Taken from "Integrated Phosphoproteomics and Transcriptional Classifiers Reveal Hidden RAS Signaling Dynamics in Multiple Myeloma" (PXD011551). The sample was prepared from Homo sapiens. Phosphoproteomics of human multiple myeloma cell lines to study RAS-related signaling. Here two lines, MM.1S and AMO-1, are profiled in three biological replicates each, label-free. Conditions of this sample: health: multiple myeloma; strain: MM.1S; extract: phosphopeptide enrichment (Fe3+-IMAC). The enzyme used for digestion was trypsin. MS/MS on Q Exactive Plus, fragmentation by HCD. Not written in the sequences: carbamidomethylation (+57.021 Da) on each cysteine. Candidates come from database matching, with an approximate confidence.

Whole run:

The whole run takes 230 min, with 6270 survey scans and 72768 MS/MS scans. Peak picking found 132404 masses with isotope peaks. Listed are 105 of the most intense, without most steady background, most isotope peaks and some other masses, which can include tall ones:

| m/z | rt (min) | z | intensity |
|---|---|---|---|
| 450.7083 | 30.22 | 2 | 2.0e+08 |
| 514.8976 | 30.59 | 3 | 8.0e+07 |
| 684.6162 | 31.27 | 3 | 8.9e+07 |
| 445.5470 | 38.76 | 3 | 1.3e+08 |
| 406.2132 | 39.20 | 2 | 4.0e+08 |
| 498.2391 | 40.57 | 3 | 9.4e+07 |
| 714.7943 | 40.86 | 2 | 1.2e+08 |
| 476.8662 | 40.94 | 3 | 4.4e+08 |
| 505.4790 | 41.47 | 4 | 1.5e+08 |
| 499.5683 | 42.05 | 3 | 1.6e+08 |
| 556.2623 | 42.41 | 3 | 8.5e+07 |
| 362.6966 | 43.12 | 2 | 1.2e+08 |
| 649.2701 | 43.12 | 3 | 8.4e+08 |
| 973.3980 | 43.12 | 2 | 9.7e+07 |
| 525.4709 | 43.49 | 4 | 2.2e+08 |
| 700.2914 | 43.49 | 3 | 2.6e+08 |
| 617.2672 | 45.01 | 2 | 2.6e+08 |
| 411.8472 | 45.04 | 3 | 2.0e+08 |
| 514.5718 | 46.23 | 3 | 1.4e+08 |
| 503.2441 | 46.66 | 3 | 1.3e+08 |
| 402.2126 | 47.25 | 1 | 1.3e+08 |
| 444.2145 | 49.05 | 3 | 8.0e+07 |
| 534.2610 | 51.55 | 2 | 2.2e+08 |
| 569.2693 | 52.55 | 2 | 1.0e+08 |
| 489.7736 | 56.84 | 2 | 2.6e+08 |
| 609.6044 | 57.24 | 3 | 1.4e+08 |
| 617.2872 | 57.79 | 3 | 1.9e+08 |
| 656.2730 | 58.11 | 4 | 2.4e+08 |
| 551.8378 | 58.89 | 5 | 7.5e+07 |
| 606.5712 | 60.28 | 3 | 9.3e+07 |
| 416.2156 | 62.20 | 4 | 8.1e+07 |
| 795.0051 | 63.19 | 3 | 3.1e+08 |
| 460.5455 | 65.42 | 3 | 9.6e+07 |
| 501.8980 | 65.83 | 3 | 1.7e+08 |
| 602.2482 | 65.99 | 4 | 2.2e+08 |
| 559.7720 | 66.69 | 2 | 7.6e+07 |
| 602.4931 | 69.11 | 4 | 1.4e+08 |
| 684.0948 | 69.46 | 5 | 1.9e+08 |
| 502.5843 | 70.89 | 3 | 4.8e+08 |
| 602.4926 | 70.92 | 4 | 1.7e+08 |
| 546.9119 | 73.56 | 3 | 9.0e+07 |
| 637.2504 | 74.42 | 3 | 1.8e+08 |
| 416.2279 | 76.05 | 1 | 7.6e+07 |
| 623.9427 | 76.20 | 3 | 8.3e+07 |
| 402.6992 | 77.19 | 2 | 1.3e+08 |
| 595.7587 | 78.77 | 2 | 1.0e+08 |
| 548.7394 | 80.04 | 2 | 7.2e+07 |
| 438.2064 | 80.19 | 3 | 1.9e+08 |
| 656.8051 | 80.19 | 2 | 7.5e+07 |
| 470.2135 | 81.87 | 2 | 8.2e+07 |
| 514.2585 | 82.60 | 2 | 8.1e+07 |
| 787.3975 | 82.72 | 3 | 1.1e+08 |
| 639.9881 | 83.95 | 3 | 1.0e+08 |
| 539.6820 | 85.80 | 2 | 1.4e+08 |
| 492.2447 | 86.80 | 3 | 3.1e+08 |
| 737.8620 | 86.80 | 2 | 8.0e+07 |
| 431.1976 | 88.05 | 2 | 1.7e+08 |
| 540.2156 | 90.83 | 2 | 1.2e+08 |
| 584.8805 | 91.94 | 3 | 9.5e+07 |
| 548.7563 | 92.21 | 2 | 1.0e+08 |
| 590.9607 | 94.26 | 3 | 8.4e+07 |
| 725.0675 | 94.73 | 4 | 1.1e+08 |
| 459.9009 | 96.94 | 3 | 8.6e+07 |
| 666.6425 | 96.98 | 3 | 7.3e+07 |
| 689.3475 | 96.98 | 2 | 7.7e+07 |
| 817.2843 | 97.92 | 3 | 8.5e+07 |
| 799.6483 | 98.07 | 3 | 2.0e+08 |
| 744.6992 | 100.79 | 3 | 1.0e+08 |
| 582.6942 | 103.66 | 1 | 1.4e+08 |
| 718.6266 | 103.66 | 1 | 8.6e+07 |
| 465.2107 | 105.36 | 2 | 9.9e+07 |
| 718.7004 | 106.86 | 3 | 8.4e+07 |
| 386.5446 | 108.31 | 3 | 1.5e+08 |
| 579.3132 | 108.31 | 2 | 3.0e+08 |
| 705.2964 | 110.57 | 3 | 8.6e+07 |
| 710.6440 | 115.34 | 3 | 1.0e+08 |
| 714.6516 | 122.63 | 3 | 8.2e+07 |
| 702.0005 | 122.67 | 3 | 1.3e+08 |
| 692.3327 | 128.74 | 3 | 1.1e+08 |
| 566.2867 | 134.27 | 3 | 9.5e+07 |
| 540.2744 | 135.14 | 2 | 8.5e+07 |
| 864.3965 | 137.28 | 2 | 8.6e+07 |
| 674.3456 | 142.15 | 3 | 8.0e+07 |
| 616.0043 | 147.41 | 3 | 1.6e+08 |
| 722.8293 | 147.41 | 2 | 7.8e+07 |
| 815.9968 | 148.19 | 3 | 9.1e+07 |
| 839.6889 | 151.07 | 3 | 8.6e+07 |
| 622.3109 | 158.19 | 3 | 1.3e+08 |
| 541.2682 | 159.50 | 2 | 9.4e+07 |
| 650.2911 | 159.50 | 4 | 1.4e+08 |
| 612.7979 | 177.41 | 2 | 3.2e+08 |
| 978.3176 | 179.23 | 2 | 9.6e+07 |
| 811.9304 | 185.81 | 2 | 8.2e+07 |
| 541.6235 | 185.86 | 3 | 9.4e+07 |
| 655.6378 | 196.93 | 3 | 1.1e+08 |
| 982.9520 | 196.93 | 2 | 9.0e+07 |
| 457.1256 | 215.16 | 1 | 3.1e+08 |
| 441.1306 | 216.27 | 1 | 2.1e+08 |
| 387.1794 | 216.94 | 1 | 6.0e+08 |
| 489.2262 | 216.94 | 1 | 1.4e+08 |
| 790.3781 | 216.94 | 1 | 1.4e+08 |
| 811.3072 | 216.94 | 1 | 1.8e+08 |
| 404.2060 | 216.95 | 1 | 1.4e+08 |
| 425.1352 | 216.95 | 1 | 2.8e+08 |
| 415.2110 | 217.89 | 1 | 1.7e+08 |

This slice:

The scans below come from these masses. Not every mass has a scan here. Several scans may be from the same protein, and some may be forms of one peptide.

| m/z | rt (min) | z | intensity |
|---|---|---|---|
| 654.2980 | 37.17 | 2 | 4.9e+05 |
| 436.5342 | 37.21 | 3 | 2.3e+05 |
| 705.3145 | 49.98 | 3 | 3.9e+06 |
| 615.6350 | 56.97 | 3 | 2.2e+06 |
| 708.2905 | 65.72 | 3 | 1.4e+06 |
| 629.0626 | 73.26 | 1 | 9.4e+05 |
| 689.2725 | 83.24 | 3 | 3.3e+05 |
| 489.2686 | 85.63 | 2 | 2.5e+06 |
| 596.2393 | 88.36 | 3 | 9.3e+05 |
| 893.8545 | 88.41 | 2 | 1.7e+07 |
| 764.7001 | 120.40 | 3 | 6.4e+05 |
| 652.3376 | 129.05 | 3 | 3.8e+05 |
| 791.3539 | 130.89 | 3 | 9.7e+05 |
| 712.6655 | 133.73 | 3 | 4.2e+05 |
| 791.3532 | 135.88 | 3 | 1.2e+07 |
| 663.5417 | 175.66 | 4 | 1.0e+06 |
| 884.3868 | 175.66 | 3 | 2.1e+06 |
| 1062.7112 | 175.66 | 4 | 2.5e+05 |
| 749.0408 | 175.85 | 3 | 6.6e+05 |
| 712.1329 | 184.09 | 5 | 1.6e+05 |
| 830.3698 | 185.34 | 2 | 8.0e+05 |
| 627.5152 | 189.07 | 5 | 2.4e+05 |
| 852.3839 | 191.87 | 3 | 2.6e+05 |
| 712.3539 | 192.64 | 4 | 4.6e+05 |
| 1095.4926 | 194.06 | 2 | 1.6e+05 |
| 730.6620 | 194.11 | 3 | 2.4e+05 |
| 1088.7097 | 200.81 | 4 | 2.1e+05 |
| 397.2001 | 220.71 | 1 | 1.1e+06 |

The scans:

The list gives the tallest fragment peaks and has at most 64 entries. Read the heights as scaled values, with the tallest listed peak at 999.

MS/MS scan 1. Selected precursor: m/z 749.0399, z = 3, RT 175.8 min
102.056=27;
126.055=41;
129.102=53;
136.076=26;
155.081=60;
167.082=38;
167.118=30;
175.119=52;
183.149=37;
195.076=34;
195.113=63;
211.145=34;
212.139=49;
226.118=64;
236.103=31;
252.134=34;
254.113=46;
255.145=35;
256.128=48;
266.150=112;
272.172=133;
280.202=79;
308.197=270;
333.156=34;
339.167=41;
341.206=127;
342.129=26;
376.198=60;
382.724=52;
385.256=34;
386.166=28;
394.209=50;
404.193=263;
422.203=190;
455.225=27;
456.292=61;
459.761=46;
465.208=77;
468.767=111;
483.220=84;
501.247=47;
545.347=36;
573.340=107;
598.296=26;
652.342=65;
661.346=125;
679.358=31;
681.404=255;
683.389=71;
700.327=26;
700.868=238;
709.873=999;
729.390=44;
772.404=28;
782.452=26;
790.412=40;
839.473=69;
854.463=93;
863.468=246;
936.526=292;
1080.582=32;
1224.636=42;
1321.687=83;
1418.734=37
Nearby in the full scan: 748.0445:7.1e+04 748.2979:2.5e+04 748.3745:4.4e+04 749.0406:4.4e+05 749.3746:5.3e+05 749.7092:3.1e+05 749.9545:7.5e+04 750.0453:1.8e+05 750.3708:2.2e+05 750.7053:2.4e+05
Fragment ions: [(175.119, "y1"), (272.172, "y2"), (385.256, "y3"), (456.292, "y4"), (681.404, "y6"), (341.206, "y6^2"), (782.452, "y7"), (839.473, "y8"), (936.526, "y9"), (468.767, "y9^2"), (1080.582, "y11"), (1224.636, "y13"), (1321.687, "y14"), (661.346, "y14^2"), (1418.734, "y15"), (709.873, "y15^2"), (863.468, "y18^2"), (255.145, "y2-17"), (382.724, "y7-18^2"), (459.761, "y9-18^2"), (652.342, "y14-18^2"), (700.868, "y15-18^2"), (854.463, "y18-18^2"), (254.113, "b3-98"), (422.203, "b5-98"), (729.390, "b8-98"), (155.081, "int PG"), (167.118, "int PP-28"), (183.149, "int PL-28"), (195.113, "int PP"), (211.145, "int PL"), (226.118, "int PQ"), (252.134, "int PPG"), (256.128, "int PGT"), (266.150, "int PPA"), (308.197, "int PPL"), (339.167, "int PPGS"), (386.166, "int PGSGS"), (483.220, "int PPGSGS"), (573.340, "int PPAPPL")]
Interpretation: SS[+79.9663]PPAPPLPPGSGSPGTPQALPR
Probability correct: 75%
Not ruled out: S[+79.9663]SPPAPPLPPGSGSPGTPQALPR 20%
Localization is not certain.
Protein: SH3 domain-binding protein 1 (SH3BP1, Q9Y3L3)

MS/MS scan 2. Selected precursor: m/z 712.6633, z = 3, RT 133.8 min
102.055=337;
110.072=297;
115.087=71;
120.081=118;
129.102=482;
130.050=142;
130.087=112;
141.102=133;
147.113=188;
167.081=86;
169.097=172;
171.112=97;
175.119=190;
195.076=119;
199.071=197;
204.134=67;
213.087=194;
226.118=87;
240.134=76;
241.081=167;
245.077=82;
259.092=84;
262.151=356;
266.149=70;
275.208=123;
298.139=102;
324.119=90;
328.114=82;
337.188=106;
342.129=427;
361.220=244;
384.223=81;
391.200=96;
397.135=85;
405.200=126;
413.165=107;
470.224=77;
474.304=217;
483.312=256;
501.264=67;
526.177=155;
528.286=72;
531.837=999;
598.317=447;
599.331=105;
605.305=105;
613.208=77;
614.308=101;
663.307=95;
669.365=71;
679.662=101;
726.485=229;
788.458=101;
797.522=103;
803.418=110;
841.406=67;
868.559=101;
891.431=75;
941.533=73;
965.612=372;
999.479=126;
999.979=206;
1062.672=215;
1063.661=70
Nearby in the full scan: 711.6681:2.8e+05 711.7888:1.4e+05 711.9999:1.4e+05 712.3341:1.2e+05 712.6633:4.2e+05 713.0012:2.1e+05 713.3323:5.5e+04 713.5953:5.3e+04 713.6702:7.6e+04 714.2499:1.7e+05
Fragment ions: [(147.113, "y1"), (275.208, "y2"), (726.485, "y6"), (797.522, "y7"), (868.559, "y8"), (965.612, "y9"), (483.312, "y9^2"), (1062.672, "y10"), (531.837, "y10^2"), (129.102, "y1-18"), (130.087, "y1-17"), (803.418, "y15-98^2"), (199.071, "b2-18"), (328.114, "b3-18"), (102.055, "a1"), (240.134, "int PAA"), (266.149, "int PPA"), (337.188, "int PPAA")]
Interpretation: ESESES[+79.9663]DETPPAAPQLIKK
Probability correct: 30%
Not ruled out: ESESESDET[+79.9663]PPAAPQLIKK 25%; ES[+79.9663]ESESDETPPAAPQLIKK 20%; ESES[+79.9663]ESDETPPAAPQLIKK 15%
Localization is not certain.
Protein: H/ACA ribonucleoprotein complex subunit DKC1 (DKC1, O60832)

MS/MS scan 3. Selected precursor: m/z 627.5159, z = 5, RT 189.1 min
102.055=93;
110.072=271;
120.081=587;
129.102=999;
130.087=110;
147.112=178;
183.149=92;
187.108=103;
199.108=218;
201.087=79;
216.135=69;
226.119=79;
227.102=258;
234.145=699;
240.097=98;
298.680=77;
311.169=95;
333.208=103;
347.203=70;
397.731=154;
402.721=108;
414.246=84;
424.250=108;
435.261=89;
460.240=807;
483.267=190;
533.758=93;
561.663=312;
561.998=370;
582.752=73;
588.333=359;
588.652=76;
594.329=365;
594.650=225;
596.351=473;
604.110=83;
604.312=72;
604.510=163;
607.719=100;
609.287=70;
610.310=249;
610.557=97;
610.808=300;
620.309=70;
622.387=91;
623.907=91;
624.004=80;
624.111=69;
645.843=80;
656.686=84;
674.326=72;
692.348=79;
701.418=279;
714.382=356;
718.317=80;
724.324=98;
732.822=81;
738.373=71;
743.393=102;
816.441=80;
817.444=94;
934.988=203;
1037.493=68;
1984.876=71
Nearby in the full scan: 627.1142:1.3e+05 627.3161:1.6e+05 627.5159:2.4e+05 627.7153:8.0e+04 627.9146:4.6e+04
Fragment ions: [(147.112, "y1"), (234.145, "y2"), (460.240, "y4"), (588.333, "y5"), (701.418, "y6"), (645.843, "y11^2"), (714.382, "y12^2"), (934.988, "y16^2"), (656.686, "y17^3"), (414.246, "b3"), (582.752, "b9^2"), (724.324, "b18^3"), (129.102, "y1-18"), (130.087, "y1-17"), (216.135, "y2-18"), (483.267, "b4-98"), (596.351, "b5-98"), (298.680, "b5-98^2"), (347.203, "b6-98^2"), (533.758, "b9-98^2"), (102.055, "a1"), (199.108, "int PE-28"), (201.087, "int AE"), (227.102, "int PE"), (110.072, "imm H"), (120.081, "imm F")]
Interpretation: ERKS[+79.9663]LPEEDVAEIQHAEEFLIKPESK selected as M+2
Probability correct: 99%
Protein: H/ACA ribonucleoprotein complex subunit DKC1 (DKC1, O60832)

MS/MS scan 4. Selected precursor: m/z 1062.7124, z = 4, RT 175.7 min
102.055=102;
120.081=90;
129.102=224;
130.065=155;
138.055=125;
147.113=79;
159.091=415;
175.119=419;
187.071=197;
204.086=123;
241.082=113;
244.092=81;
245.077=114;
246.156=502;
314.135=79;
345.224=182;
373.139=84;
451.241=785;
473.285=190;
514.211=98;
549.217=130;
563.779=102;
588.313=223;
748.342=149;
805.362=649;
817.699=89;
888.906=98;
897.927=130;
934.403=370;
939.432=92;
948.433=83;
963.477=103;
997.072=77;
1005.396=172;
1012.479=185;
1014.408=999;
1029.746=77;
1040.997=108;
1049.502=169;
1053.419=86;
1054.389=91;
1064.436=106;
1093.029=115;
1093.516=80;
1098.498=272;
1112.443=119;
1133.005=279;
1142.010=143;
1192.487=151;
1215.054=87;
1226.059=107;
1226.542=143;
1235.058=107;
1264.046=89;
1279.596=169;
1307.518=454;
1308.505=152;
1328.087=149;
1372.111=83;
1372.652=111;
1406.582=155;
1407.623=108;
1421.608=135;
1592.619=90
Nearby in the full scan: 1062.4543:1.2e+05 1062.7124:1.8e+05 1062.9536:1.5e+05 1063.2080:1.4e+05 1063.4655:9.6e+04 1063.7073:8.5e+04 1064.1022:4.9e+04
Fragment ions: [(175.119, "y1"), (246.156, "y2"), (345.224, "y3"), (473.285, "y4"), (588.313, "y5"), (748.342, "y6"), (805.362, "y7"), (934.403, "y8"), (1192.487, "y10"), (1307.518, "y11"), (1406.582, "y12"), (1112.443, "y20^2"), (549.217, "b5"), (563.779, "b11^2"), (897.927, "b17^2"), (948.433, "b18^2"), (1012.479, "b19^2"), (1040.997, "b20^2"), (1098.498, "b21^2"), (1142.010, "b22^2"), (1235.058, "b23^2"), (1328.087, "b25^2"), (451.241, "b5-98"), (888.906, "b17-18^2"), (939.432, "b18-18^2"), (963.477, "b19-98^2"), (1049.502, "b21-98^2"), (1093.029, "b22-98^2"), (1133.005, "b22-18^2"), (1226.059, "b23-18^2"), (1226.542, "b23-17^2"), (1372.111, "b27-98^2"), (187.071, "int GE"), (244.092, "int DQ"), (245.077, "int DE"), (102.055, "imm E"), (120.081, "imm F"), (159.091, "imm W")]
Interpretation: RGPGT[+79.9663]PGPVARPSYSSFTQGDSWGEGEVDEEEGCDQVAR selected as M+1
Probability correct: 98%
Protein: ADP-ribosylation factor-like protein 6-interacting protein 6 (ARL6IP6, Q8N6S5)

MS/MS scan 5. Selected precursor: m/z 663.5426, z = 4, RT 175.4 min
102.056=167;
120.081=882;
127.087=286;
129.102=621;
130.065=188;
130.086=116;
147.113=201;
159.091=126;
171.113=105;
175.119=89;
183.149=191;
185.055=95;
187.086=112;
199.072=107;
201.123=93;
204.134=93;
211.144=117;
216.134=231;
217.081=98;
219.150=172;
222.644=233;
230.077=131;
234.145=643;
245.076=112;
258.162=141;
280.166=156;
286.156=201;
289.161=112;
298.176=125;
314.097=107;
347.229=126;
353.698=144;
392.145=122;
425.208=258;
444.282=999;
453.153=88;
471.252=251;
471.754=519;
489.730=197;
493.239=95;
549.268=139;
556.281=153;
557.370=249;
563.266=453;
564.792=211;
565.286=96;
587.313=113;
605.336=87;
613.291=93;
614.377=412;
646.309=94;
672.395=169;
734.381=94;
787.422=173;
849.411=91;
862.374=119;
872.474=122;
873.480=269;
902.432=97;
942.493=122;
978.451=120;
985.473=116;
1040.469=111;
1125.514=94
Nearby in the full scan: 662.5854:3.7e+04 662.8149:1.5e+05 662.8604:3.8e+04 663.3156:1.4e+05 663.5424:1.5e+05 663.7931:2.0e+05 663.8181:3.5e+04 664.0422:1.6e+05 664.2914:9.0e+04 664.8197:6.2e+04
Fragment ions: [(147.113, "y1"), (234.145, "y2"), (347.229, "y3"), (444.282, "y4"), (222.644, "y4^2"), (557.370, "y5"), (672.395, "y6"), (787.422, "y7"), (216.134, "b2"), (587.313, "b6"), (734.381, "b7"), (849.411, "b8"), (425.208, "b8^2"), (978.451, "b9"), (489.730, "b9^2"), (1125.514, "b10"), (563.266, "b10^2"), (129.102, "y1-18"), (130.086, "y1-17"), (985.473, "y9-98"), (493.239, "y9-98^2"), (183.149, "int LP-28"), (201.123, "int IS"), (211.144, "int LP"), (217.081, "int DE-28"), (230.077, "int ND"), (245.076, "int DE"), (280.166, "int PIS-18"), (298.176, "int PIS"), (392.145, "int EFD"), (102.056, "imm E"), (120.081, "imm F")]
Interpretation: SKKGGEFDEFVNDDT[+79.9663]DDDLPISK
Probability correct: 99%
Protein: RNA polymerase-associated protein CTR9 homolog (CTR9, Q6PD62)

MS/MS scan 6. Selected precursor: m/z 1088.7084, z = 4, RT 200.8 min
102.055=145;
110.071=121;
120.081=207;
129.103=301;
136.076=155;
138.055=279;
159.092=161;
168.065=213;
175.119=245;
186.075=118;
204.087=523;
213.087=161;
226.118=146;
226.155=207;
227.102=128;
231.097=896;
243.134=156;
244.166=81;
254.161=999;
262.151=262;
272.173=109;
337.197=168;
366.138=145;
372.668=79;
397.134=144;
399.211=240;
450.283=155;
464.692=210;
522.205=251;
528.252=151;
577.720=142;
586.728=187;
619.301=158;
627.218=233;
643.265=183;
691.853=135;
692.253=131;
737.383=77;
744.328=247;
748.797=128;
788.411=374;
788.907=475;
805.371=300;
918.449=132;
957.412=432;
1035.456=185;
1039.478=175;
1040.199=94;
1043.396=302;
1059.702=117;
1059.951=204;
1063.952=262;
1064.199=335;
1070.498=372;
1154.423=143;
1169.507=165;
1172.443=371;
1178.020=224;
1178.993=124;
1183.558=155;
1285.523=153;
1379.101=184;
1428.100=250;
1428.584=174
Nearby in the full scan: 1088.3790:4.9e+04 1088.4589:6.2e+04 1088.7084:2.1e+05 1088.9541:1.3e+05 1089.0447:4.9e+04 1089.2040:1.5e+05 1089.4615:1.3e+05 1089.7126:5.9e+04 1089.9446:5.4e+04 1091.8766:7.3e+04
Fragment ions: [(175.119, "y1"), (262.151, "y2"), (399.211, "y3"), (528.252, "y4"), (744.328, "y6"), (372.668, "y6^2"), (692.253, "y11^2"), (748.797, "y12^2"), (254.161, "b2"), (619.301, "b5"), (805.371, "b6"), (918.449, "b7"), (1183.558, "b20^2"), (1428.100, "b25^2"), (464.692, "y8-98^2"), (1043.396, "y9-98"), (522.205, "y9-98^2"), (1172.443, "y10-98"), (586.728, "y10-98^2"), (1285.523, "y11-98"), (643.265, "y11-98^2"), (1178.020, "y21-98^2"), (337.197, "b3-98"), (450.283, "b4-98"), (1379.101, "b25-98^2"), (1063.952, "parent-98^4"), (226.155, "int PK"), (243.134, "int LE"), (102.055, "imm E"), (110.071, "imm H"), (159.092, "imm W"), (1064.199, "parent-98^4 M+1")]
Interpretation: RPT[+79.9663]LAWLEDSSSCSDIPKLEGDSDDLLEDS[+79.9663]DSEEHSR selected as M+1
Probability correct: 99%
Protein: Dual E2 ubiquitin-conjugating enzyme/E3 ubiquitin-protein ligase BIRC6 (BIRC6, Q9NR09)

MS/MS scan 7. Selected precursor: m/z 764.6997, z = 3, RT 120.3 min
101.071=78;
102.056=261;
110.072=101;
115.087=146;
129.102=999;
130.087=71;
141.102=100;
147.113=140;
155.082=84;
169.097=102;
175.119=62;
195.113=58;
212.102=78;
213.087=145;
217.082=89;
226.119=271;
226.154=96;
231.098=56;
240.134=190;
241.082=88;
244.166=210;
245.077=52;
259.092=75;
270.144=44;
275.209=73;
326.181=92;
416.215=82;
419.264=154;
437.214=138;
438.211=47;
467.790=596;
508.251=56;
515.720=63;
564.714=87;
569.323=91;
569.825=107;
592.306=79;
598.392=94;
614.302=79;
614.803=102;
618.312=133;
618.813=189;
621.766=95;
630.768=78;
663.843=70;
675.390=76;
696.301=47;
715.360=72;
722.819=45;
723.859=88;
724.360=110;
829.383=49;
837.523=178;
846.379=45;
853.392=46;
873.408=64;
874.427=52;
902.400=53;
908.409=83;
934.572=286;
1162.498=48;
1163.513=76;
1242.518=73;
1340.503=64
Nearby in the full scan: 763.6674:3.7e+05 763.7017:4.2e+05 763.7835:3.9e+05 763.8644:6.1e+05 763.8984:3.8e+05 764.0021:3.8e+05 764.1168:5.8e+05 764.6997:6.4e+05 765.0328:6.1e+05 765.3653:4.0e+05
Fragment ions: [(147.113, "y1"), (598.392, "y5"), (837.523, "y8"), (419.264, "y8^2"), (934.572, "y9"), (467.790, "y9^2"), (564.714, "b9^2"), (129.102, "y1-18"), (130.087, "y1-17"), (515.720, "b9-98^2"), (1340.503, "b11-18"), (630.768, "b11-98^2"), (240.134, "int PAA"), (101.071, "imm Q"), (102.056, "imm E")]
Interpretation: KRESESES[+79.9663]DETPPAAPQLIK
Probability correct: 30%
Not ruled out: KRES[+79.9663]ESESDETPPAAPQLIK 30%; KRESES[+79.9663]ESDETPPAAPQLIK 25%
Localization is not certain.
Protein: H/ACA ribonucleoprotein complex subunit DKC1 (DKC1, O60832)

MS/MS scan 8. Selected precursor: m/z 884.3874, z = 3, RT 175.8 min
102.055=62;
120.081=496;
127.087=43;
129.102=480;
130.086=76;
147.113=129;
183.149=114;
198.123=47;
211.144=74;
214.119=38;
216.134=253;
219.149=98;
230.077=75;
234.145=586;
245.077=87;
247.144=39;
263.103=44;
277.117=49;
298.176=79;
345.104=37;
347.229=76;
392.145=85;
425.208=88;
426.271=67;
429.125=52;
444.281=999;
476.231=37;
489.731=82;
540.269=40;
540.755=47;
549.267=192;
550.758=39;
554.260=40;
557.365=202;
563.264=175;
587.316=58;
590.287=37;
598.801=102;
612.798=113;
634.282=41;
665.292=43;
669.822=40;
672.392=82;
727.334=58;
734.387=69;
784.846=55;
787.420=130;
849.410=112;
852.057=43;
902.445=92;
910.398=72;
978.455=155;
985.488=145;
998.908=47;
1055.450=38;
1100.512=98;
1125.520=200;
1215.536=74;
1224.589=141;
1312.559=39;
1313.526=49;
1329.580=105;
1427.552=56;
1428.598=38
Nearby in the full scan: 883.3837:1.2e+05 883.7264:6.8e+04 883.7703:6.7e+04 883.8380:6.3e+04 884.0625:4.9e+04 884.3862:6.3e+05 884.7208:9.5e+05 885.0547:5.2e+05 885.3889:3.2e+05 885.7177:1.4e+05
Same neutral mass as scan 5, at another charge and at about the same time. Shared peaks include that scan's b10^2, y1, y2, y3, y4, y5, y6 and y7.
Fragment ions: [(147.113, "y1"), (234.145, "y2"), (347.229, "y3"), (444.281, "y4"), (557.365, "y5"), (672.392, "y6"), (787.420, "y7"), (902.445, "y8"), (1313.526, "y11"), (1427.552, "y12"), (216.134, "b2"), (587.316, "b6"), (734.387, "b7"), (849.410, "b8"), (425.208, "b8^2"), (978.455, "b9"), (489.731, "b9^2"), (1125.520, "b10"), (563.264, "b10^2"), (1224.589, "b11"), (612.798, "b11^2"), (669.822, "b12^2"), (727.334, "b13^2"), (784.846, "b14^2"), (129.102, "y1-18"), (130.086, "y1-17"), (426.271, "y4-18"), (985.488, "y9-98"), (1100.512, "y10-98"), (550.758, "y10-98^2"), (1215.536, "y11-98"), (1329.580, "y12-98"), (665.292, "y12-98^2"), (910.398, "y16-98^2"), (198.123, "b2-18"), (554.260, "b10-18^2"), (998.908, "b18-98^2"), (1055.450, "b19-98^2"), (183.149, "int LP-28"), (211.144, "int LP"), (214.119, "int VN"), (219.149, "int FV-28"), (230.077, "int ND"), (245.077, "int DE"), (247.144, "int FV"), (263.103, "int FD"), (277.117, "int EF"), (298.176, "int PIS"), (345.104, "int NDD"), (392.145, "int EFD"), (102.055, "imm E"), (120.081, "imm F")]
Interpretation: SKKGGEFDEFVNDDT[+79.9663]DDDLPISK
Probability correct: 99%
Protein: RNA polymerase-associated protein CTR9 homolog (CTR9, Q6PD62)

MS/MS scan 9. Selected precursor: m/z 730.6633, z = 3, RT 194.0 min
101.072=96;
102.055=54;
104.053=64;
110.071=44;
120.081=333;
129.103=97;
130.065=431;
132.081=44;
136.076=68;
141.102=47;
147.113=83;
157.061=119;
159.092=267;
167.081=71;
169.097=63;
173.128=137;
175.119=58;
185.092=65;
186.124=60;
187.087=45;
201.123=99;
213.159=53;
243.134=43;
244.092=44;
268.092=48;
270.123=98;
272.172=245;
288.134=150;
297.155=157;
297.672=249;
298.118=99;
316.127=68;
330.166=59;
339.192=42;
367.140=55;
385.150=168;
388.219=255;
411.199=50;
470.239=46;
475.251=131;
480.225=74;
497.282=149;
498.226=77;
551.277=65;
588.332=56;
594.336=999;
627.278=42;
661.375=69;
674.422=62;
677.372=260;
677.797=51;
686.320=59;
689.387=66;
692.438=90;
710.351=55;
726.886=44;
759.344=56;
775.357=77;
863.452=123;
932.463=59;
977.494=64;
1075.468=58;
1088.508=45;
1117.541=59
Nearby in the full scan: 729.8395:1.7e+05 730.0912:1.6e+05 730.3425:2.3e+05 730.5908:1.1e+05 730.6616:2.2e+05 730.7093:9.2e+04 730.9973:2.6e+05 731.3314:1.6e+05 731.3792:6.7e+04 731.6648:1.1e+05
Fragment ions: [(175.119, "y1"), (272.172, "y2"), (497.282, "y4"), (594.336, "y5"), (297.672, "y5^2"), (775.357, "y6"), (1075.468, "y8"), (686.320, "y11^2"), (316.127, "b2"), (677.372, "y6-98"), (339.192, "y6-98^2"), (863.452, "y7-98"), (977.494, "y8-98"), (677.797, "y11-17^2"), (298.118, "b2-18"), (385.150, "b3-18"), (627.278, "b5-18"), (102.055, "a1"), (288.134, "a2"), (141.102, "int PA-28"), (167.081, "int SP-18"), (169.097, "int PA"), (173.128, "int SL-28"), (185.092, "int SP"), (201.123, "int SL"), (243.134, "int LE"), (297.155, "int PAQ"), (330.166, "int SLE"), (411.199, "int PAQN"), (101.072, "imm Q"), (159.092, "imm W")]
Interpretation: EWSLESSPAQNWT[+79.9663]PPQPR
Probability correct: 99%
Protein: ADP-ribosylation factor GTPase-activating protein 1 (ARFGAP1, Q8N6T3)

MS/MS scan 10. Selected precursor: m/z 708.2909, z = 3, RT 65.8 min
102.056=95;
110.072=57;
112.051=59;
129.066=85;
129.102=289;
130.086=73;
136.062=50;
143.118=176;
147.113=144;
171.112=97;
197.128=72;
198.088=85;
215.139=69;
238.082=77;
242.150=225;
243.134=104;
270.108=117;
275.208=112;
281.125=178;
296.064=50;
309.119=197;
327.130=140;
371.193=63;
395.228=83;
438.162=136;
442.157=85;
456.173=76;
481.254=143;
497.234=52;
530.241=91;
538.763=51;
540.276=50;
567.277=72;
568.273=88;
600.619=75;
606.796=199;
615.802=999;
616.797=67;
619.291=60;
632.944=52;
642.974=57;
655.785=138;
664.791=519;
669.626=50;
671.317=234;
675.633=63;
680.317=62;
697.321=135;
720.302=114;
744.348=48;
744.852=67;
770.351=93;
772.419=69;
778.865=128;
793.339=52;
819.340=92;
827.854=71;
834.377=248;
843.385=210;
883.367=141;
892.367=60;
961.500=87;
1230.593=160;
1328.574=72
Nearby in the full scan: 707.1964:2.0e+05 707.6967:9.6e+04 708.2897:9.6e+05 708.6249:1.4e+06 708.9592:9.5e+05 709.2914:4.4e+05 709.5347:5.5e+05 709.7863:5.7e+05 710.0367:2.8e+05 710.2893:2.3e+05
Fragment ions: [(147.113, "y1"), (275.208, "y2"), (530.241, "y9^2"), (1328.574, "y12"), (664.791, "y12^2"), (793.339, "y15^2"), (129.066, "b2"), (242.150, "b3"), (371.193, "b4"), (129.102, "y1-18"), (130.086, "y1-17"), (395.228, "y7-98^2"), (961.500, "y9-98"), (481.254, "y9-98^2"), (538.763, "y10-98^2"), (567.277, "y11-98^2"), (1230.593, "y12-98"), (615.802, "y12-98^2"), (655.785, "y12-18^2"), (680.317, "y13-98^2"), (720.302, "y13-18^2"), (744.348, "y15-98^2"), (827.854, "y16-98^2"), (892.367, "y17-98^2"), (497.234, "b6-98"), (568.273, "b7-98"), (697.321, "b8-98"), (675.633, "parent-98^3"), (143.118, "int GL-28"), (171.112, "int GL"), (215.139, "int LE-28"), (243.134, "int LE"), (270.108, "int PGD"), (296.064, "int S[+79.9663]GA"), (327.130, "int PGDG"), (442.157, "int PGDGD"), (102.056, "imm E"), (744.852, "y15-98^2 M+1")]
Interpretation: AGLES[+79.9663]GAEPGDGDS[+79.9663]DTTKKK
Probability correct: 60%
Not ruled out: AGLES[+79.9663]GAEPGDGDSDTT[+79.9663]KKK 20%; AGLES[+79.9663]GAEPGDGDSDT[+79.9663]TKKK 20%
Localization is not certain.
Protein: H/ACA ribonucleoprotein complex subunit DKC1 (DKC1, O60832)

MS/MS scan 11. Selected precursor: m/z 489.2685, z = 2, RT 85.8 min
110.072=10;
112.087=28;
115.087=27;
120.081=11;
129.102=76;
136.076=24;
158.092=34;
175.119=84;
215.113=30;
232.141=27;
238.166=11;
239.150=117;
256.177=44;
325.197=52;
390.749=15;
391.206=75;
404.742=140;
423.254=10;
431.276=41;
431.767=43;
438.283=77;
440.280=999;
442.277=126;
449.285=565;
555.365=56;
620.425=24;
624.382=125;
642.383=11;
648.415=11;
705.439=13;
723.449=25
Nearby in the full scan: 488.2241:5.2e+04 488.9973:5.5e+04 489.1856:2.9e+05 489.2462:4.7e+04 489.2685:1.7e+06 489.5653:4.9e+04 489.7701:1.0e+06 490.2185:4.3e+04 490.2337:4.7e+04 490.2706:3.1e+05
Fragment ions: [(175.119, "y1"), (232.141, "y2"), (442.277, "y4"), (555.365, "y5"), (256.177, "b2"), (158.092, "y1-17"), (215.113, "y2-17"), (624.382, "y6-98"), (390.749, "y7-98^2"), (238.166, "b2-18"), (239.150, "b2-17"), (325.197, "b3-98"), (438.283, "b4-98"), (648.415, "b6-98"), (705.439, "b7-98"), (440.280, "parent-98^2"), (112.087, "imm R-17")]
Interpretation: VRS[+79.9663]LPLGR
Probability correct: 99%
Protein: Innate immunity activator protein (INAVA, Q3KP66)

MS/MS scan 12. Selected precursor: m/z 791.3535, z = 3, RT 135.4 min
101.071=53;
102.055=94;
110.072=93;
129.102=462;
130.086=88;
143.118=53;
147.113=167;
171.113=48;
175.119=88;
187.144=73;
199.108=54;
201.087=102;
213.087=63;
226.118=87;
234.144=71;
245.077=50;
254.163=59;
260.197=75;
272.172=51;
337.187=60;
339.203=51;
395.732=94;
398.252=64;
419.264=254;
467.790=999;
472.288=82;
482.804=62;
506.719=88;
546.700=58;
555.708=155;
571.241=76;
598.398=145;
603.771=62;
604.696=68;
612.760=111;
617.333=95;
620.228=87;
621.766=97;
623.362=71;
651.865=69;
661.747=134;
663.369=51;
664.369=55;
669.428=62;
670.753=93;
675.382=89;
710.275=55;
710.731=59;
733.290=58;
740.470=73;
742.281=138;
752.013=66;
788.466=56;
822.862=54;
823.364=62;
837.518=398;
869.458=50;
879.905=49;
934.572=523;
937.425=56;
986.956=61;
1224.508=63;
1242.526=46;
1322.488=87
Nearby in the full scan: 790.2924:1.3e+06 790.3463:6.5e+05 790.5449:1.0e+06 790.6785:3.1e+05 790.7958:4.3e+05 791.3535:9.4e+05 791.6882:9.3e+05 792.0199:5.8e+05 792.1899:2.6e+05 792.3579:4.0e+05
Fragment ions: [(147.113, "y1"), (260.197, "y2"), (187.144, "y3^2"), (598.398, "y5"), (669.428, "y6"), (740.470, "y7"), (837.518, "y8"), (419.264, "y8^2"), (934.572, "y9"), (467.790, "y9^2"), (604.696, "b9^2"), (129.102, "y1-18"), (130.086, "y1-17"), (823.364, "y15-17^2"), (555.708, "b9-98^2"), (620.228, "b10-98^2"), (670.753, "b11-98^2"), (710.731, "b11-18^2"), (171.113, "int TP-28"), (199.108, "int TP"), (226.118, "int PQ"), (245.077, "int DE"), (337.187, "int PPAA"), (339.203, "int PQL"), (101.071, "imm Q"), (102.055, "imm E")]
Interpretation: KRES[+79.9663]ESES[+79.9663]DETPPAAPQLIK
Probability correct: 35%
Not ruled out: KRES[+79.9663]ES[+79.9663]ESDETPPAAPQLIK 35%; KRESES[+79.9663]ES[+79.9663]DETPPAAPQLIK 25%
Localization is not certain.
Protein: H/ACA ribonucleoprotein complex subunit DKC1 (DKC1, O60832)

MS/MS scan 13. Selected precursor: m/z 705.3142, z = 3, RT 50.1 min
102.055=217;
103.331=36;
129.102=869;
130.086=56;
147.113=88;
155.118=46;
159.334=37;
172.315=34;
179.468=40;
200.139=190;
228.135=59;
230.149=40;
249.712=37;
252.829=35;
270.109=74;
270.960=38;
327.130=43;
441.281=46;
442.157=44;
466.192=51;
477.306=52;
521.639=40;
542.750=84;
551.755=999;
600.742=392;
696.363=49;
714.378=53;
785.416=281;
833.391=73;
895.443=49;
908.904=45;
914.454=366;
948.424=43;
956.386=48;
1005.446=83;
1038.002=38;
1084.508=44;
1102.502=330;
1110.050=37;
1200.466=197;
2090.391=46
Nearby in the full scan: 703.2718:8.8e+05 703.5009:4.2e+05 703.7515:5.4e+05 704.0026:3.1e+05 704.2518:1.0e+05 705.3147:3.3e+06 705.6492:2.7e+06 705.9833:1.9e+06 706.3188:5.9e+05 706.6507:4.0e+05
Fragment ions: [(147.113, "y1"), (477.306, "y4"), (466.192, "y8^2"), (600.742, "y11^2"), (200.139, "b2"), (441.281, "b5"), (714.378, "b8"), (785.416, "b9"), (914.454, "b10"), (129.102, "y1-18"), (130.086, "y1-17"), (230.149, "y4-18^2"), (948.424, "y9-98"), (1005.446, "y10-98"), (1102.502, "y11-98"), (551.755, "y11-98^2"), (908.904, "y19-98^2"), (696.363, "b8-18"), (270.109, "int PGD"), (327.130, "int PGDG"), (442.157, "int PGDGD"), (102.055, "imm E")]
Interpretation: AKAGLESGAEPGDGDS[+79.9663]DTTKK
Probability correct: 80%
Not ruled out: AKAGLESGAEPGDGDSDT[+79.9663]TKK 10%; AKAGLESGAEPGDGDSDTT[+79.9663]KK 5%
Localization is not certain.
Protein: H/ACA ribonucleoprotein complex subunit DKC1 (DKC1, O60832)

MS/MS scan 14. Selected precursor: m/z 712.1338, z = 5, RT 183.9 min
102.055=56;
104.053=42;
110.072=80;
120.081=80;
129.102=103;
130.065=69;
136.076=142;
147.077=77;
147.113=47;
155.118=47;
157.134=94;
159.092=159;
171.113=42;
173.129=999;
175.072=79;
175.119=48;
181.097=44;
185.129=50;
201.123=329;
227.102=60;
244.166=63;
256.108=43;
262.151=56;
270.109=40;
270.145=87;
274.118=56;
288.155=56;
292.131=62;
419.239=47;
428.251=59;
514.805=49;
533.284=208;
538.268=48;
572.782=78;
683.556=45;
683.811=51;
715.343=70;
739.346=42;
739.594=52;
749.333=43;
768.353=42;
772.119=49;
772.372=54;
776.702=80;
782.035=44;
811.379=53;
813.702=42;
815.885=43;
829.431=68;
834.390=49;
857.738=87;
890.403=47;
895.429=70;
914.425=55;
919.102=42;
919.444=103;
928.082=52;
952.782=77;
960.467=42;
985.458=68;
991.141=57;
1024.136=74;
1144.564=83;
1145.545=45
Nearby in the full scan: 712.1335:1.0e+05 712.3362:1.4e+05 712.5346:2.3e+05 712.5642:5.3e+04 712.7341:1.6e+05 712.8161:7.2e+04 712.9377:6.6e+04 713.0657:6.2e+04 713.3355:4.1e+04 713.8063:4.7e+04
Fragment ions: [(175.119, "y1"), (419.239, "y3"), (829.431, "y7"), (960.467, "y8"), (1144.564, "y10"), (572.782, "y10^2"), (890.403, "y23^3"), (928.082, "y24^3"), (985.458, "y26^3"), (201.123, "b2"), (288.155, "b3"), (270.145, "b3-18"), (173.129, "a2"), (147.077, "int SS-28"), (157.134, "int AL-28"), (175.072, "int SS"), (185.129, "int AL"), (102.055, "imm E"), (104.053, "imm M"), (110.072, "imm H"), (120.081, "imm F")]
Interpretation: SLSSLDTALAELRENHGQADHS[+79.9663]PSMTATHFPR
Probability correct: 60%
Not ruled out: SLSS[+79.9663]LDTALAELRENHGQADHSPSMTATHFPR 15%; SLSSLDT[+79.9663]ALAELRENHGQADHSPSMTATHFPR 10%
Localization is not certain.
Protein: SH3 domain-binding protein 1 (SH3BP1, Q9Y3L3) (or a close relative)

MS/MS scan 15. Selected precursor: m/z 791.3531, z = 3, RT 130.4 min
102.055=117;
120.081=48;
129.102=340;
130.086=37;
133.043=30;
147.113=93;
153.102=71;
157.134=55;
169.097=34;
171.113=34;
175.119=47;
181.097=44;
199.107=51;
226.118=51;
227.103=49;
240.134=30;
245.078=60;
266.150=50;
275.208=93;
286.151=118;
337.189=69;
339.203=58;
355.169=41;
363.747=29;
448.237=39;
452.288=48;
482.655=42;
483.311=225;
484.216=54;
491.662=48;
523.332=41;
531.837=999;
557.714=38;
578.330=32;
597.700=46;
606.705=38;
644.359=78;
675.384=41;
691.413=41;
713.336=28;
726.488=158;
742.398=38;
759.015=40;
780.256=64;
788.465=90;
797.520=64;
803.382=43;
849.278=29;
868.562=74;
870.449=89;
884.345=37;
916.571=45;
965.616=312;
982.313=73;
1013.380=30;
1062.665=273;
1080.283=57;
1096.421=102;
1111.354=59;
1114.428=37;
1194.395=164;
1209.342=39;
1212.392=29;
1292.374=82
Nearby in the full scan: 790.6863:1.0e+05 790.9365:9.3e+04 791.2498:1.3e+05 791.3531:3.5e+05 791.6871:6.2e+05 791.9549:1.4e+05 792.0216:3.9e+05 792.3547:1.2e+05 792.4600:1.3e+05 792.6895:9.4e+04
Fragment ions: [(147.113, "y1"), (275.208, "y2"), (726.488, "y6"), (363.747, "y6^2"), (797.520, "y7"), (868.562, "y8"), (965.616, "y9"), (483.311, "y9^2"), (1062.665, "y10"), (531.837, "y10^2"), (286.151, "b2"), (1080.283, "b8"), (1209.342, "b9"), (129.102, "y1-18"), (130.086, "y1-17"), (355.169, "b3-98"), (484.216, "b4-98"), (780.256, "b6-98"), (982.313, "b8-98"), (491.662, "b8-98^2"), (1111.354, "b9-98"), (1292.374, "b10-18"), (606.705, "b10-98^2"), (169.097, "int PA"), (171.113, "int TP-28"), (181.097, "int TP-18"), (199.107, "int TP"), (226.118, "int PQ"), (240.134, "int PAA"), (245.078, "int DE"), (266.150, "int PPA"), (337.189, "int PPAA"), (339.203, "int PQL"), (452.288, "int PQLI"), (578.330, "int PAAPQL"), (102.055, "imm E")]
Interpretation: RES[+79.9663]ES[+79.9663]ESDETPPAAPQLIKK
Probability correct: 90%
Not ruled out: RES[+79.9663]ESES[+79.9663]DETPPAAPQLIKK 10%
Localization is not certain.
Protein: H/ACA ribonucleoprotein complex subunit DKC1 (DKC1, O60832)

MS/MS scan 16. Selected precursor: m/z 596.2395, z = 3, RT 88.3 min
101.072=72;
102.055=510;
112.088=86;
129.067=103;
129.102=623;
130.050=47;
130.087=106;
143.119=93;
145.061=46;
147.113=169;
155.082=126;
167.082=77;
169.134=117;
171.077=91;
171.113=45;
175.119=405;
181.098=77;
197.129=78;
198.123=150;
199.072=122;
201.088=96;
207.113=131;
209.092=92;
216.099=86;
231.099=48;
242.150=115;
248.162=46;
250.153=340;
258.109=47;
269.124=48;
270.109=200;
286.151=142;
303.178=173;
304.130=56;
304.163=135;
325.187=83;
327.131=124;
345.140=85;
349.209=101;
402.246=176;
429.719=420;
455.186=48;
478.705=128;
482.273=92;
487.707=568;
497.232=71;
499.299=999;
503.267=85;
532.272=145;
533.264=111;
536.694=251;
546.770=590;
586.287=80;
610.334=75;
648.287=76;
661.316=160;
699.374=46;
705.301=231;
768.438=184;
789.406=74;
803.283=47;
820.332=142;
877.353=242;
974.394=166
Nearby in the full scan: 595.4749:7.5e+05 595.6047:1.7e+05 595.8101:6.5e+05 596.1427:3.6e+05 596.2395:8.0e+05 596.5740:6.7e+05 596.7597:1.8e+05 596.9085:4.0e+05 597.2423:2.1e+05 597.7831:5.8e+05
Fragment ions: [(147.113, "y1"), (248.162, "y2"), (349.209, "y3"), (803.283, "y7"), (536.694, "y10^2"), (129.067, "b2"), (242.150, "b3"), (586.287, "b7"), (129.102, "y1-18"), (130.087, "y1-17"), (533.264, "y5-98"), (648.287, "y6-98"), (705.301, "y7-98"), (820.332, "y8-98"), (877.353, "y9-98"), (487.707, "y10-98^2"), (497.232, "b6-18"), (101.072, "a2"), (216.099, "int SGA"), (258.109, "int GAE"), (270.109, "int PGD"), (327.131, "int PGDG"), (345.140, "int ESGA"), (102.055, "imm E")]
Interpretation: AGLESGAEPGDGDS[+79.9663]DTTK
Probability correct: 95%
Protein: H/ACA ribonucleoprotein complex subunit DKC1 (DKC1, O60832)

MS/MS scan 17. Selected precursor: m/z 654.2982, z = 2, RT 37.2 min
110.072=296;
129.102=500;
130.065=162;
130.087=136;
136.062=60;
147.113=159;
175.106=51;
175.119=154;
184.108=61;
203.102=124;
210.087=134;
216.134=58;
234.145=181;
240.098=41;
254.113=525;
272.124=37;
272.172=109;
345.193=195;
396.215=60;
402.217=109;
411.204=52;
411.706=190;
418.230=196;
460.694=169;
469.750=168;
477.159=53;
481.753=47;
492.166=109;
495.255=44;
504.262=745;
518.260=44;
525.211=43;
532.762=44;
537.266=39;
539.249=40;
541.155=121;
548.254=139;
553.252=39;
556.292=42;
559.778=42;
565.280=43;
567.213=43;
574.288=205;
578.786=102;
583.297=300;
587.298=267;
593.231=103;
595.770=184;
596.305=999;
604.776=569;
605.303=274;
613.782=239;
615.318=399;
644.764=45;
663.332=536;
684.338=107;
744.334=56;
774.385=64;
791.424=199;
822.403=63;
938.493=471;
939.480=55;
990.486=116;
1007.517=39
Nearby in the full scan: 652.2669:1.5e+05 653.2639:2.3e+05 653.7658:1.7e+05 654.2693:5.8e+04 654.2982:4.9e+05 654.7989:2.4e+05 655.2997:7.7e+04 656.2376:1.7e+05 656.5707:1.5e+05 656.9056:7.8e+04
Fragment ions: [(147.113, "y1"), (234.145, "y2"), (418.230, "y4"), (663.332, "y7"), (791.424, "y8"), (396.215, "y8^2"), (938.493, "y9"), (469.750, "y9^2"), (553.252, "y10^2"), (203.102, "b2"), (129.102, "y1-18"), (130.087, "y1-17"), (216.134, "y2-18"), (1007.517, "y10-98"), (504.262, "y10-98^2"), (272.124, "b3-98"), (175.106, "a2"), (605.303, "parent-98^2")]
Interpretation: TTS[+79.9663]FKGTSPSSK
Probability correct: 99%
Protein: BTB/POZ domain-containing adapter for CUL3-mediated RhoA degradation protein 3 (KCTD10, Q9H3F6)

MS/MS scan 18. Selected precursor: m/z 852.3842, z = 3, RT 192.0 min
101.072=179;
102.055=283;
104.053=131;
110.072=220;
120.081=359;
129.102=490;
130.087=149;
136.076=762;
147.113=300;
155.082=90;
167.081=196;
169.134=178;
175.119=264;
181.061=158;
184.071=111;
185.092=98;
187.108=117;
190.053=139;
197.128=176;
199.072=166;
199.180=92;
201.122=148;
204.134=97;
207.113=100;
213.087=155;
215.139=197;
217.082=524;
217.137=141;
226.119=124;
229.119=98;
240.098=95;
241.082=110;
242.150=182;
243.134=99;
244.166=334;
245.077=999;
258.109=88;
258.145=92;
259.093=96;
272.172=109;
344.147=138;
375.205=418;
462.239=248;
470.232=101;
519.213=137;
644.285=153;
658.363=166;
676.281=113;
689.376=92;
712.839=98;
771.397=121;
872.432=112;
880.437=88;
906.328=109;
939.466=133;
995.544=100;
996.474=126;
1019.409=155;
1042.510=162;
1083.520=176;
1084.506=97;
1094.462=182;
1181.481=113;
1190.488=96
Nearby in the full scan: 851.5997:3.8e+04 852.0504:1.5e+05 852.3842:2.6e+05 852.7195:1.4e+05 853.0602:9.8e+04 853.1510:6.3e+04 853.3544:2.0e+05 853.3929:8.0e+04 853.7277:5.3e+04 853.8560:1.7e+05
Fragment ions: [(147.113, "y1"), (375.205, "y3"), (462.239, "y4"), (658.363, "y6"), (519.213, "y9^2"), (1094.462, "y10"), (1181.481, "y11"), (245.077, "b2"), (344.147, "b3"), (906.328, "b9"), (1019.409, "b10"), (129.102, "y1-18"), (130.087, "y1-17"), (939.466, "y9-98"), (470.232, "y9-98^2"), (996.474, "y10-98"), (1083.520, "y11-98"), (217.082, "a2"), (258.145, "int SGI"), (101.072, "imm Q"), (102.055, "imm E"), (104.053, "imm M")]
Interpretation: DEVSDTDSGIILQSGPDS[+79.9663]PVSPMK selected as M+1
Probability correct: 90%
Protein: Innate immunity activator protein (INAVA, Q3KP66)

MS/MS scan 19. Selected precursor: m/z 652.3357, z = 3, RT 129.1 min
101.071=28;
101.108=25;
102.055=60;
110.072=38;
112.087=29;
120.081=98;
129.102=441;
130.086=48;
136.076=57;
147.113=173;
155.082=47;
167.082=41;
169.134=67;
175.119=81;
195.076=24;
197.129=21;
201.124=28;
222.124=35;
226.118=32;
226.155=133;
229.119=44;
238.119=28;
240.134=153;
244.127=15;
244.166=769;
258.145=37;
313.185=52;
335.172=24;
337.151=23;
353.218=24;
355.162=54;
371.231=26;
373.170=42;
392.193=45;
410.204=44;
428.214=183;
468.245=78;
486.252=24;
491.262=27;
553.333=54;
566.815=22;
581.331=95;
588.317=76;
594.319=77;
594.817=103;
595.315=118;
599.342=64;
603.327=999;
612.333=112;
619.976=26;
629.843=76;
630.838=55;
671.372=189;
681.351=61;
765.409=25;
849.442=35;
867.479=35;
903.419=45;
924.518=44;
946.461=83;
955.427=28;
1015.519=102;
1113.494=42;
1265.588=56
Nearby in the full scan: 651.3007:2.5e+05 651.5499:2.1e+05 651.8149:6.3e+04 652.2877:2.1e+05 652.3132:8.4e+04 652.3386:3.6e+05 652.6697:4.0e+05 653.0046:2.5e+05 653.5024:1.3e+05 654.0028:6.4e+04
Fragment ions: [(147.113, "y1"), (244.166, "y2"), (671.372, "y6"), (867.479, "y8"), (924.518, "y9"), (849.442, "y16^2"), (258.145, "b2"), (373.170, "b3"), (486.252, "b4"), (599.342, "b5"), (129.102, "y1-18"), (130.086, "y1-17"), (226.155, "y2-18"), (629.843, "y13-98^2"), (240.134, "b2-18"), (355.162, "b3-18"), (468.245, "b4-18"), (581.331, "b5-18"), (765.409, "b7-98"), (102.055, "a1"), (226.118, "int PAG"), (313.185, "int PSK"), (428.214, "int PSKD"), (101.108, "imm K")]
Interpretation: EKDLLPS[+79.9663]PAGPVPSKDPK
Probability correct: 99%
Protein: AF4/FMR2 family member 4 (AFF4, Q9UHB7)

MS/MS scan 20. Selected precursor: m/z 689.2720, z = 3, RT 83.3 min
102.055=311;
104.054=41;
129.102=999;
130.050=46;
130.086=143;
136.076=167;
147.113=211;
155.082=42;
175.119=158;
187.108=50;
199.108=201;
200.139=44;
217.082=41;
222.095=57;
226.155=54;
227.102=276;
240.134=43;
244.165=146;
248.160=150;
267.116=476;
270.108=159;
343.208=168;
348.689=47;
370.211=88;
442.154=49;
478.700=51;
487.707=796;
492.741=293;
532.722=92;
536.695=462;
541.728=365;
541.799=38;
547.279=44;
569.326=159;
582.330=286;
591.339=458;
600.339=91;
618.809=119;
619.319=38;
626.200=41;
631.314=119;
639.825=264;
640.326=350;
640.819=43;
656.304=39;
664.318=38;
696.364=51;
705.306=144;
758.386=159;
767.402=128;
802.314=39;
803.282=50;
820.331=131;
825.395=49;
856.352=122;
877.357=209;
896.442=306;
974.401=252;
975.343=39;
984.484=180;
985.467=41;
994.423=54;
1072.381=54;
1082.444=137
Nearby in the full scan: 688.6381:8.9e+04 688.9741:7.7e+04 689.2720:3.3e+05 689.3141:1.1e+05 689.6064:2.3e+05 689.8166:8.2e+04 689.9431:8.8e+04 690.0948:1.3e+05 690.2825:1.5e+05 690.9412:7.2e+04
Compared with scan 16, the neutral mass is about 279.10 Da heavier. Shared peaks include scan 16's y1, y2, y7 and y10^2.
Fragment ions: [(147.113, "y1"), (248.160, "y2"), (803.282, "y7"), (1072.381, "y10"), (536.695, "y10^2"), (200.139, "b2"), (994.423, "b10"), (129.102, "y1-18"), (130.086, "y1-17"), (705.306, "y7-98"), (820.331, "y8-98"), (877.357, "y9-98"), (974.401, "y10-98"), (487.707, "y10-98^2"), (696.364, "b8-98"), (348.689, "b8-98^2"), (767.402, "b9-98"), (896.442, "b10-98"), (270.108, "int PGD"), (442.154, "int PGDGD"), (102.055, "imm E")]
Interpretation: AKAGLES[+79.9663]GAEPGDGDS[+79.9663]DTTK
Probability correct: 75%
Not ruled out: AKAGLES[+79.9663]GAEPGDGDSDT[+79.9663]TK 10%
Localization is not certain.
Protein: H/ACA ribonucleoprotein complex subunit DKC1 (DKC1, O60832)

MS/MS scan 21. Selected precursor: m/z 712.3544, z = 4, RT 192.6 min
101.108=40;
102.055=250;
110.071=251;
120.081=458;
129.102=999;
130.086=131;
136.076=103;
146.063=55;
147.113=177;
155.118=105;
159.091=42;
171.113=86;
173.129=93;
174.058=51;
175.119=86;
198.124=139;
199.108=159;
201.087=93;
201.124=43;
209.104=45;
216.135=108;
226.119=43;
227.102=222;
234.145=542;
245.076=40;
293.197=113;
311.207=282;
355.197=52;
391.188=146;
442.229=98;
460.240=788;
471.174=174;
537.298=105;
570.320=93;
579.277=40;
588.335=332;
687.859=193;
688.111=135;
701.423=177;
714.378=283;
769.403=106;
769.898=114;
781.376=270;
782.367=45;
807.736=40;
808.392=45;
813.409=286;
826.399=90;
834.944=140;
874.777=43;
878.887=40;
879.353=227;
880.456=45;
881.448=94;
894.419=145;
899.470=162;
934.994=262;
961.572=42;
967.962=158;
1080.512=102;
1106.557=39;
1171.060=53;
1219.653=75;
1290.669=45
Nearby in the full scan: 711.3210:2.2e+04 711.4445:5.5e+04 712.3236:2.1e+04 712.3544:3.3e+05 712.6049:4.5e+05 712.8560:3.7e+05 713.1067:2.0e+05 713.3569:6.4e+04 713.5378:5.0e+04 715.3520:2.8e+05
Fragment ions: [(147.113, "y1"), (234.145, "y2"), (460.240, "y4"), (588.335, "y5"), (701.423, "y6"), (961.572, "y8"), (1219.653, "y10"), (714.378, "y12^2"), (834.944, "y14^2"), (899.470, "y15^2"), (934.994, "y16^2"), (1106.557, "y19^2"), (813.409, "y21^3"), (879.353, "b7"), (878.887, "b15^2"), (129.102, "y1-18"), (130.086, "y1-17"), (216.135, "y2-18"), (442.229, "y4-18"), (570.320, "y5-18"), (769.403, "y13-18^2"), (769.898, "y13-17^2"), (198.124, "b2-98"), (311.207, "b3-98"), (537.298, "b5-98"), (781.376, "b7-98"), (391.188, "b7-98^2"), (880.456, "b8-98"), (1080.512, "b10-98"), (894.419, "b16-98^2"), (967.962, "b17-98^2"), (101.108, "a1"), (687.859, "parent-98^4"), (171.113, "int VA"), (199.108, "int PE-28"), (201.087, "int AE"), (209.104, "int HA"), (227.102, "int PE"), (245.076, "int ED"), (355.197, "int KPE"), (471.174, "int PEED"), (102.055, "imm E"), (110.071, "imm H"), (120.081, "imm F"), (688.111, "parent-98^4 M+1")]
Interpretation: KS[+79.9663]LPEEDVAEIQHAEEFLIKPESK
Probability correct: 99%
Protein: H/ACA ribonucleoprotein complex subunit DKC1 (DKC1, O60832)

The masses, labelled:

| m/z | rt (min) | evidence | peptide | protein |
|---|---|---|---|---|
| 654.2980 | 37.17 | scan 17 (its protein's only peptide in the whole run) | TTS[+79.9663]FKGTSPSSK | KCTD10 (rests on one peptide) |
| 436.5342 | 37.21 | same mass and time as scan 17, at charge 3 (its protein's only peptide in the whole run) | TTS[+79.9663]FKGTSPSSK | KCTD10 (rests on one peptide) |
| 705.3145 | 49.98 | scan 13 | AKAGLESGAEPGDGDS[+79.9663]DTTKK (site uncertain) | DKC1 |
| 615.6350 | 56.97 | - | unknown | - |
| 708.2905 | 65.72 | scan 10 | AGLES[+79.9663]GAEPGDGDS[+79.9663]DTTKKK (site uncertain) | DKC1 |
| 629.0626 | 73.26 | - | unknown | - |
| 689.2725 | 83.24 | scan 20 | AKAGLES[+79.9663]GAEPGDGDS[+79.9663]DTTK (site uncertain) | DKC1 |
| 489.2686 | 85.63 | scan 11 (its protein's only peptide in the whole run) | VRS[+79.9663]LPLGR | INAVA (rests on one peptide) |
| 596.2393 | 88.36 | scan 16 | AGLESGAEPGDGDS[+79.9663]DTTK | DKC1 |
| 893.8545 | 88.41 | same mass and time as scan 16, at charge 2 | AGLESGAEPGDGDS[+79.9663]DTTK | DKC1 |
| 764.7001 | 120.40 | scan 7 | KRESESES[+79.9663]DETPPAAPQLIK (site uncertain) | DKC1 |
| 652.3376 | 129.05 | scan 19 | EKDLLPS[+79.9663]PAGPVPSKDPK | AFF4 |
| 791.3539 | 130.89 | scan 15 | RES[+79.9663]ES[+79.9663]ESDETPPAAPQLIKK (site uncertain) | DKC1 |
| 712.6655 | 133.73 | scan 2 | ESESES[+79.9663]DETPPAAPQLIKK (site uncertain) | DKC1 |
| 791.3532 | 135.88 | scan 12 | KRES[+79.9663]ESES[+79.9663]DETPPAAPQLIK (site uncertain) | DKC1 |
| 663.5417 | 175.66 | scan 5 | SKKGGEFDEFVNDDT[+79.9663]DDDLPISK | CTR9 |
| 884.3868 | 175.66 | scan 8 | SKKGGEFDEFVNDDT[+79.9663]DDDLPISK | CTR9 |
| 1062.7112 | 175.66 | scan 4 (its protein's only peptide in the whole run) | RGPGT[+79.9663]PGPVARPSYSSFTQGDSWGEGEVDEEEGCDQVAR selected as M+1 | ARL6IP6 (rests on one peptide) |
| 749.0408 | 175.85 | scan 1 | SS[+79.9663]PPAPPLPPGSGSPGTPQALPR (site uncertain) | SH3BP1 |
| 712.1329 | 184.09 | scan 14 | SLSSLDTALAELRENHGQADHS[+79.9663]PSMTATHFPR (site uncertain) | SH3BP1 (or a close relative) |
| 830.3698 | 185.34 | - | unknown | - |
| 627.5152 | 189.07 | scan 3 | ERKS[+79.9663]LPEEDVAEIQHAEEFLIKPESK selected as M+2 | DKC1 |
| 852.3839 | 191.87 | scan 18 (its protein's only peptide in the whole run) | DEVSDTDSGIILQSGPDS[+79.9663]PVSPMK selected as M+1 | INAVA (rests on one peptide) |
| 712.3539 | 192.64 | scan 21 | KS[+79.9663]LPEEDVAEIQHAEEFLIKPESK | DKC1 |
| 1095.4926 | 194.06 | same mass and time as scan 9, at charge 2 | EWSLESSPAQNWT[+79.9663]PPQPR | ARFGAP1 |
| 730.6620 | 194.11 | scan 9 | EWSLESSPAQNWT[+79.9663]PPQPR | ARFGAP1 |
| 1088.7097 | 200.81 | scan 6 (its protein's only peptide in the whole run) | RPT[+79.9663]LAWLEDSSSCSDIPKLEGDSDDLLEDS[+79.9663]DSEEHSR selected as M+1 | BIRC6 (rests on one peptide) |
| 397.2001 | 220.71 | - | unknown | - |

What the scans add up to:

- Scans 1 and 14: 2 peptides of SH3 domain-binding protein 1 (SH3BP1, Q9Y3L3). These scans cover residues 241-272 and 585-607 of its 701 residues. 1 of the peptides could also come from a close relative.
- Scans 2, 3, 7, 10, 12, 13, 15, 16, 20 and 21: 9 peptides of H/ACA ribonucleoprotein complex subunit DKC1 (DKC1, O60832). These scans cover residues 18-43, 448-468 and 479-500 of its 514 residues.
- Scans 11 and 18: 2 peptides of Innate immunity activator protein (INAVA, Q3KP66). These scans cover residues 90-113 and 614-621 of its 663 residues.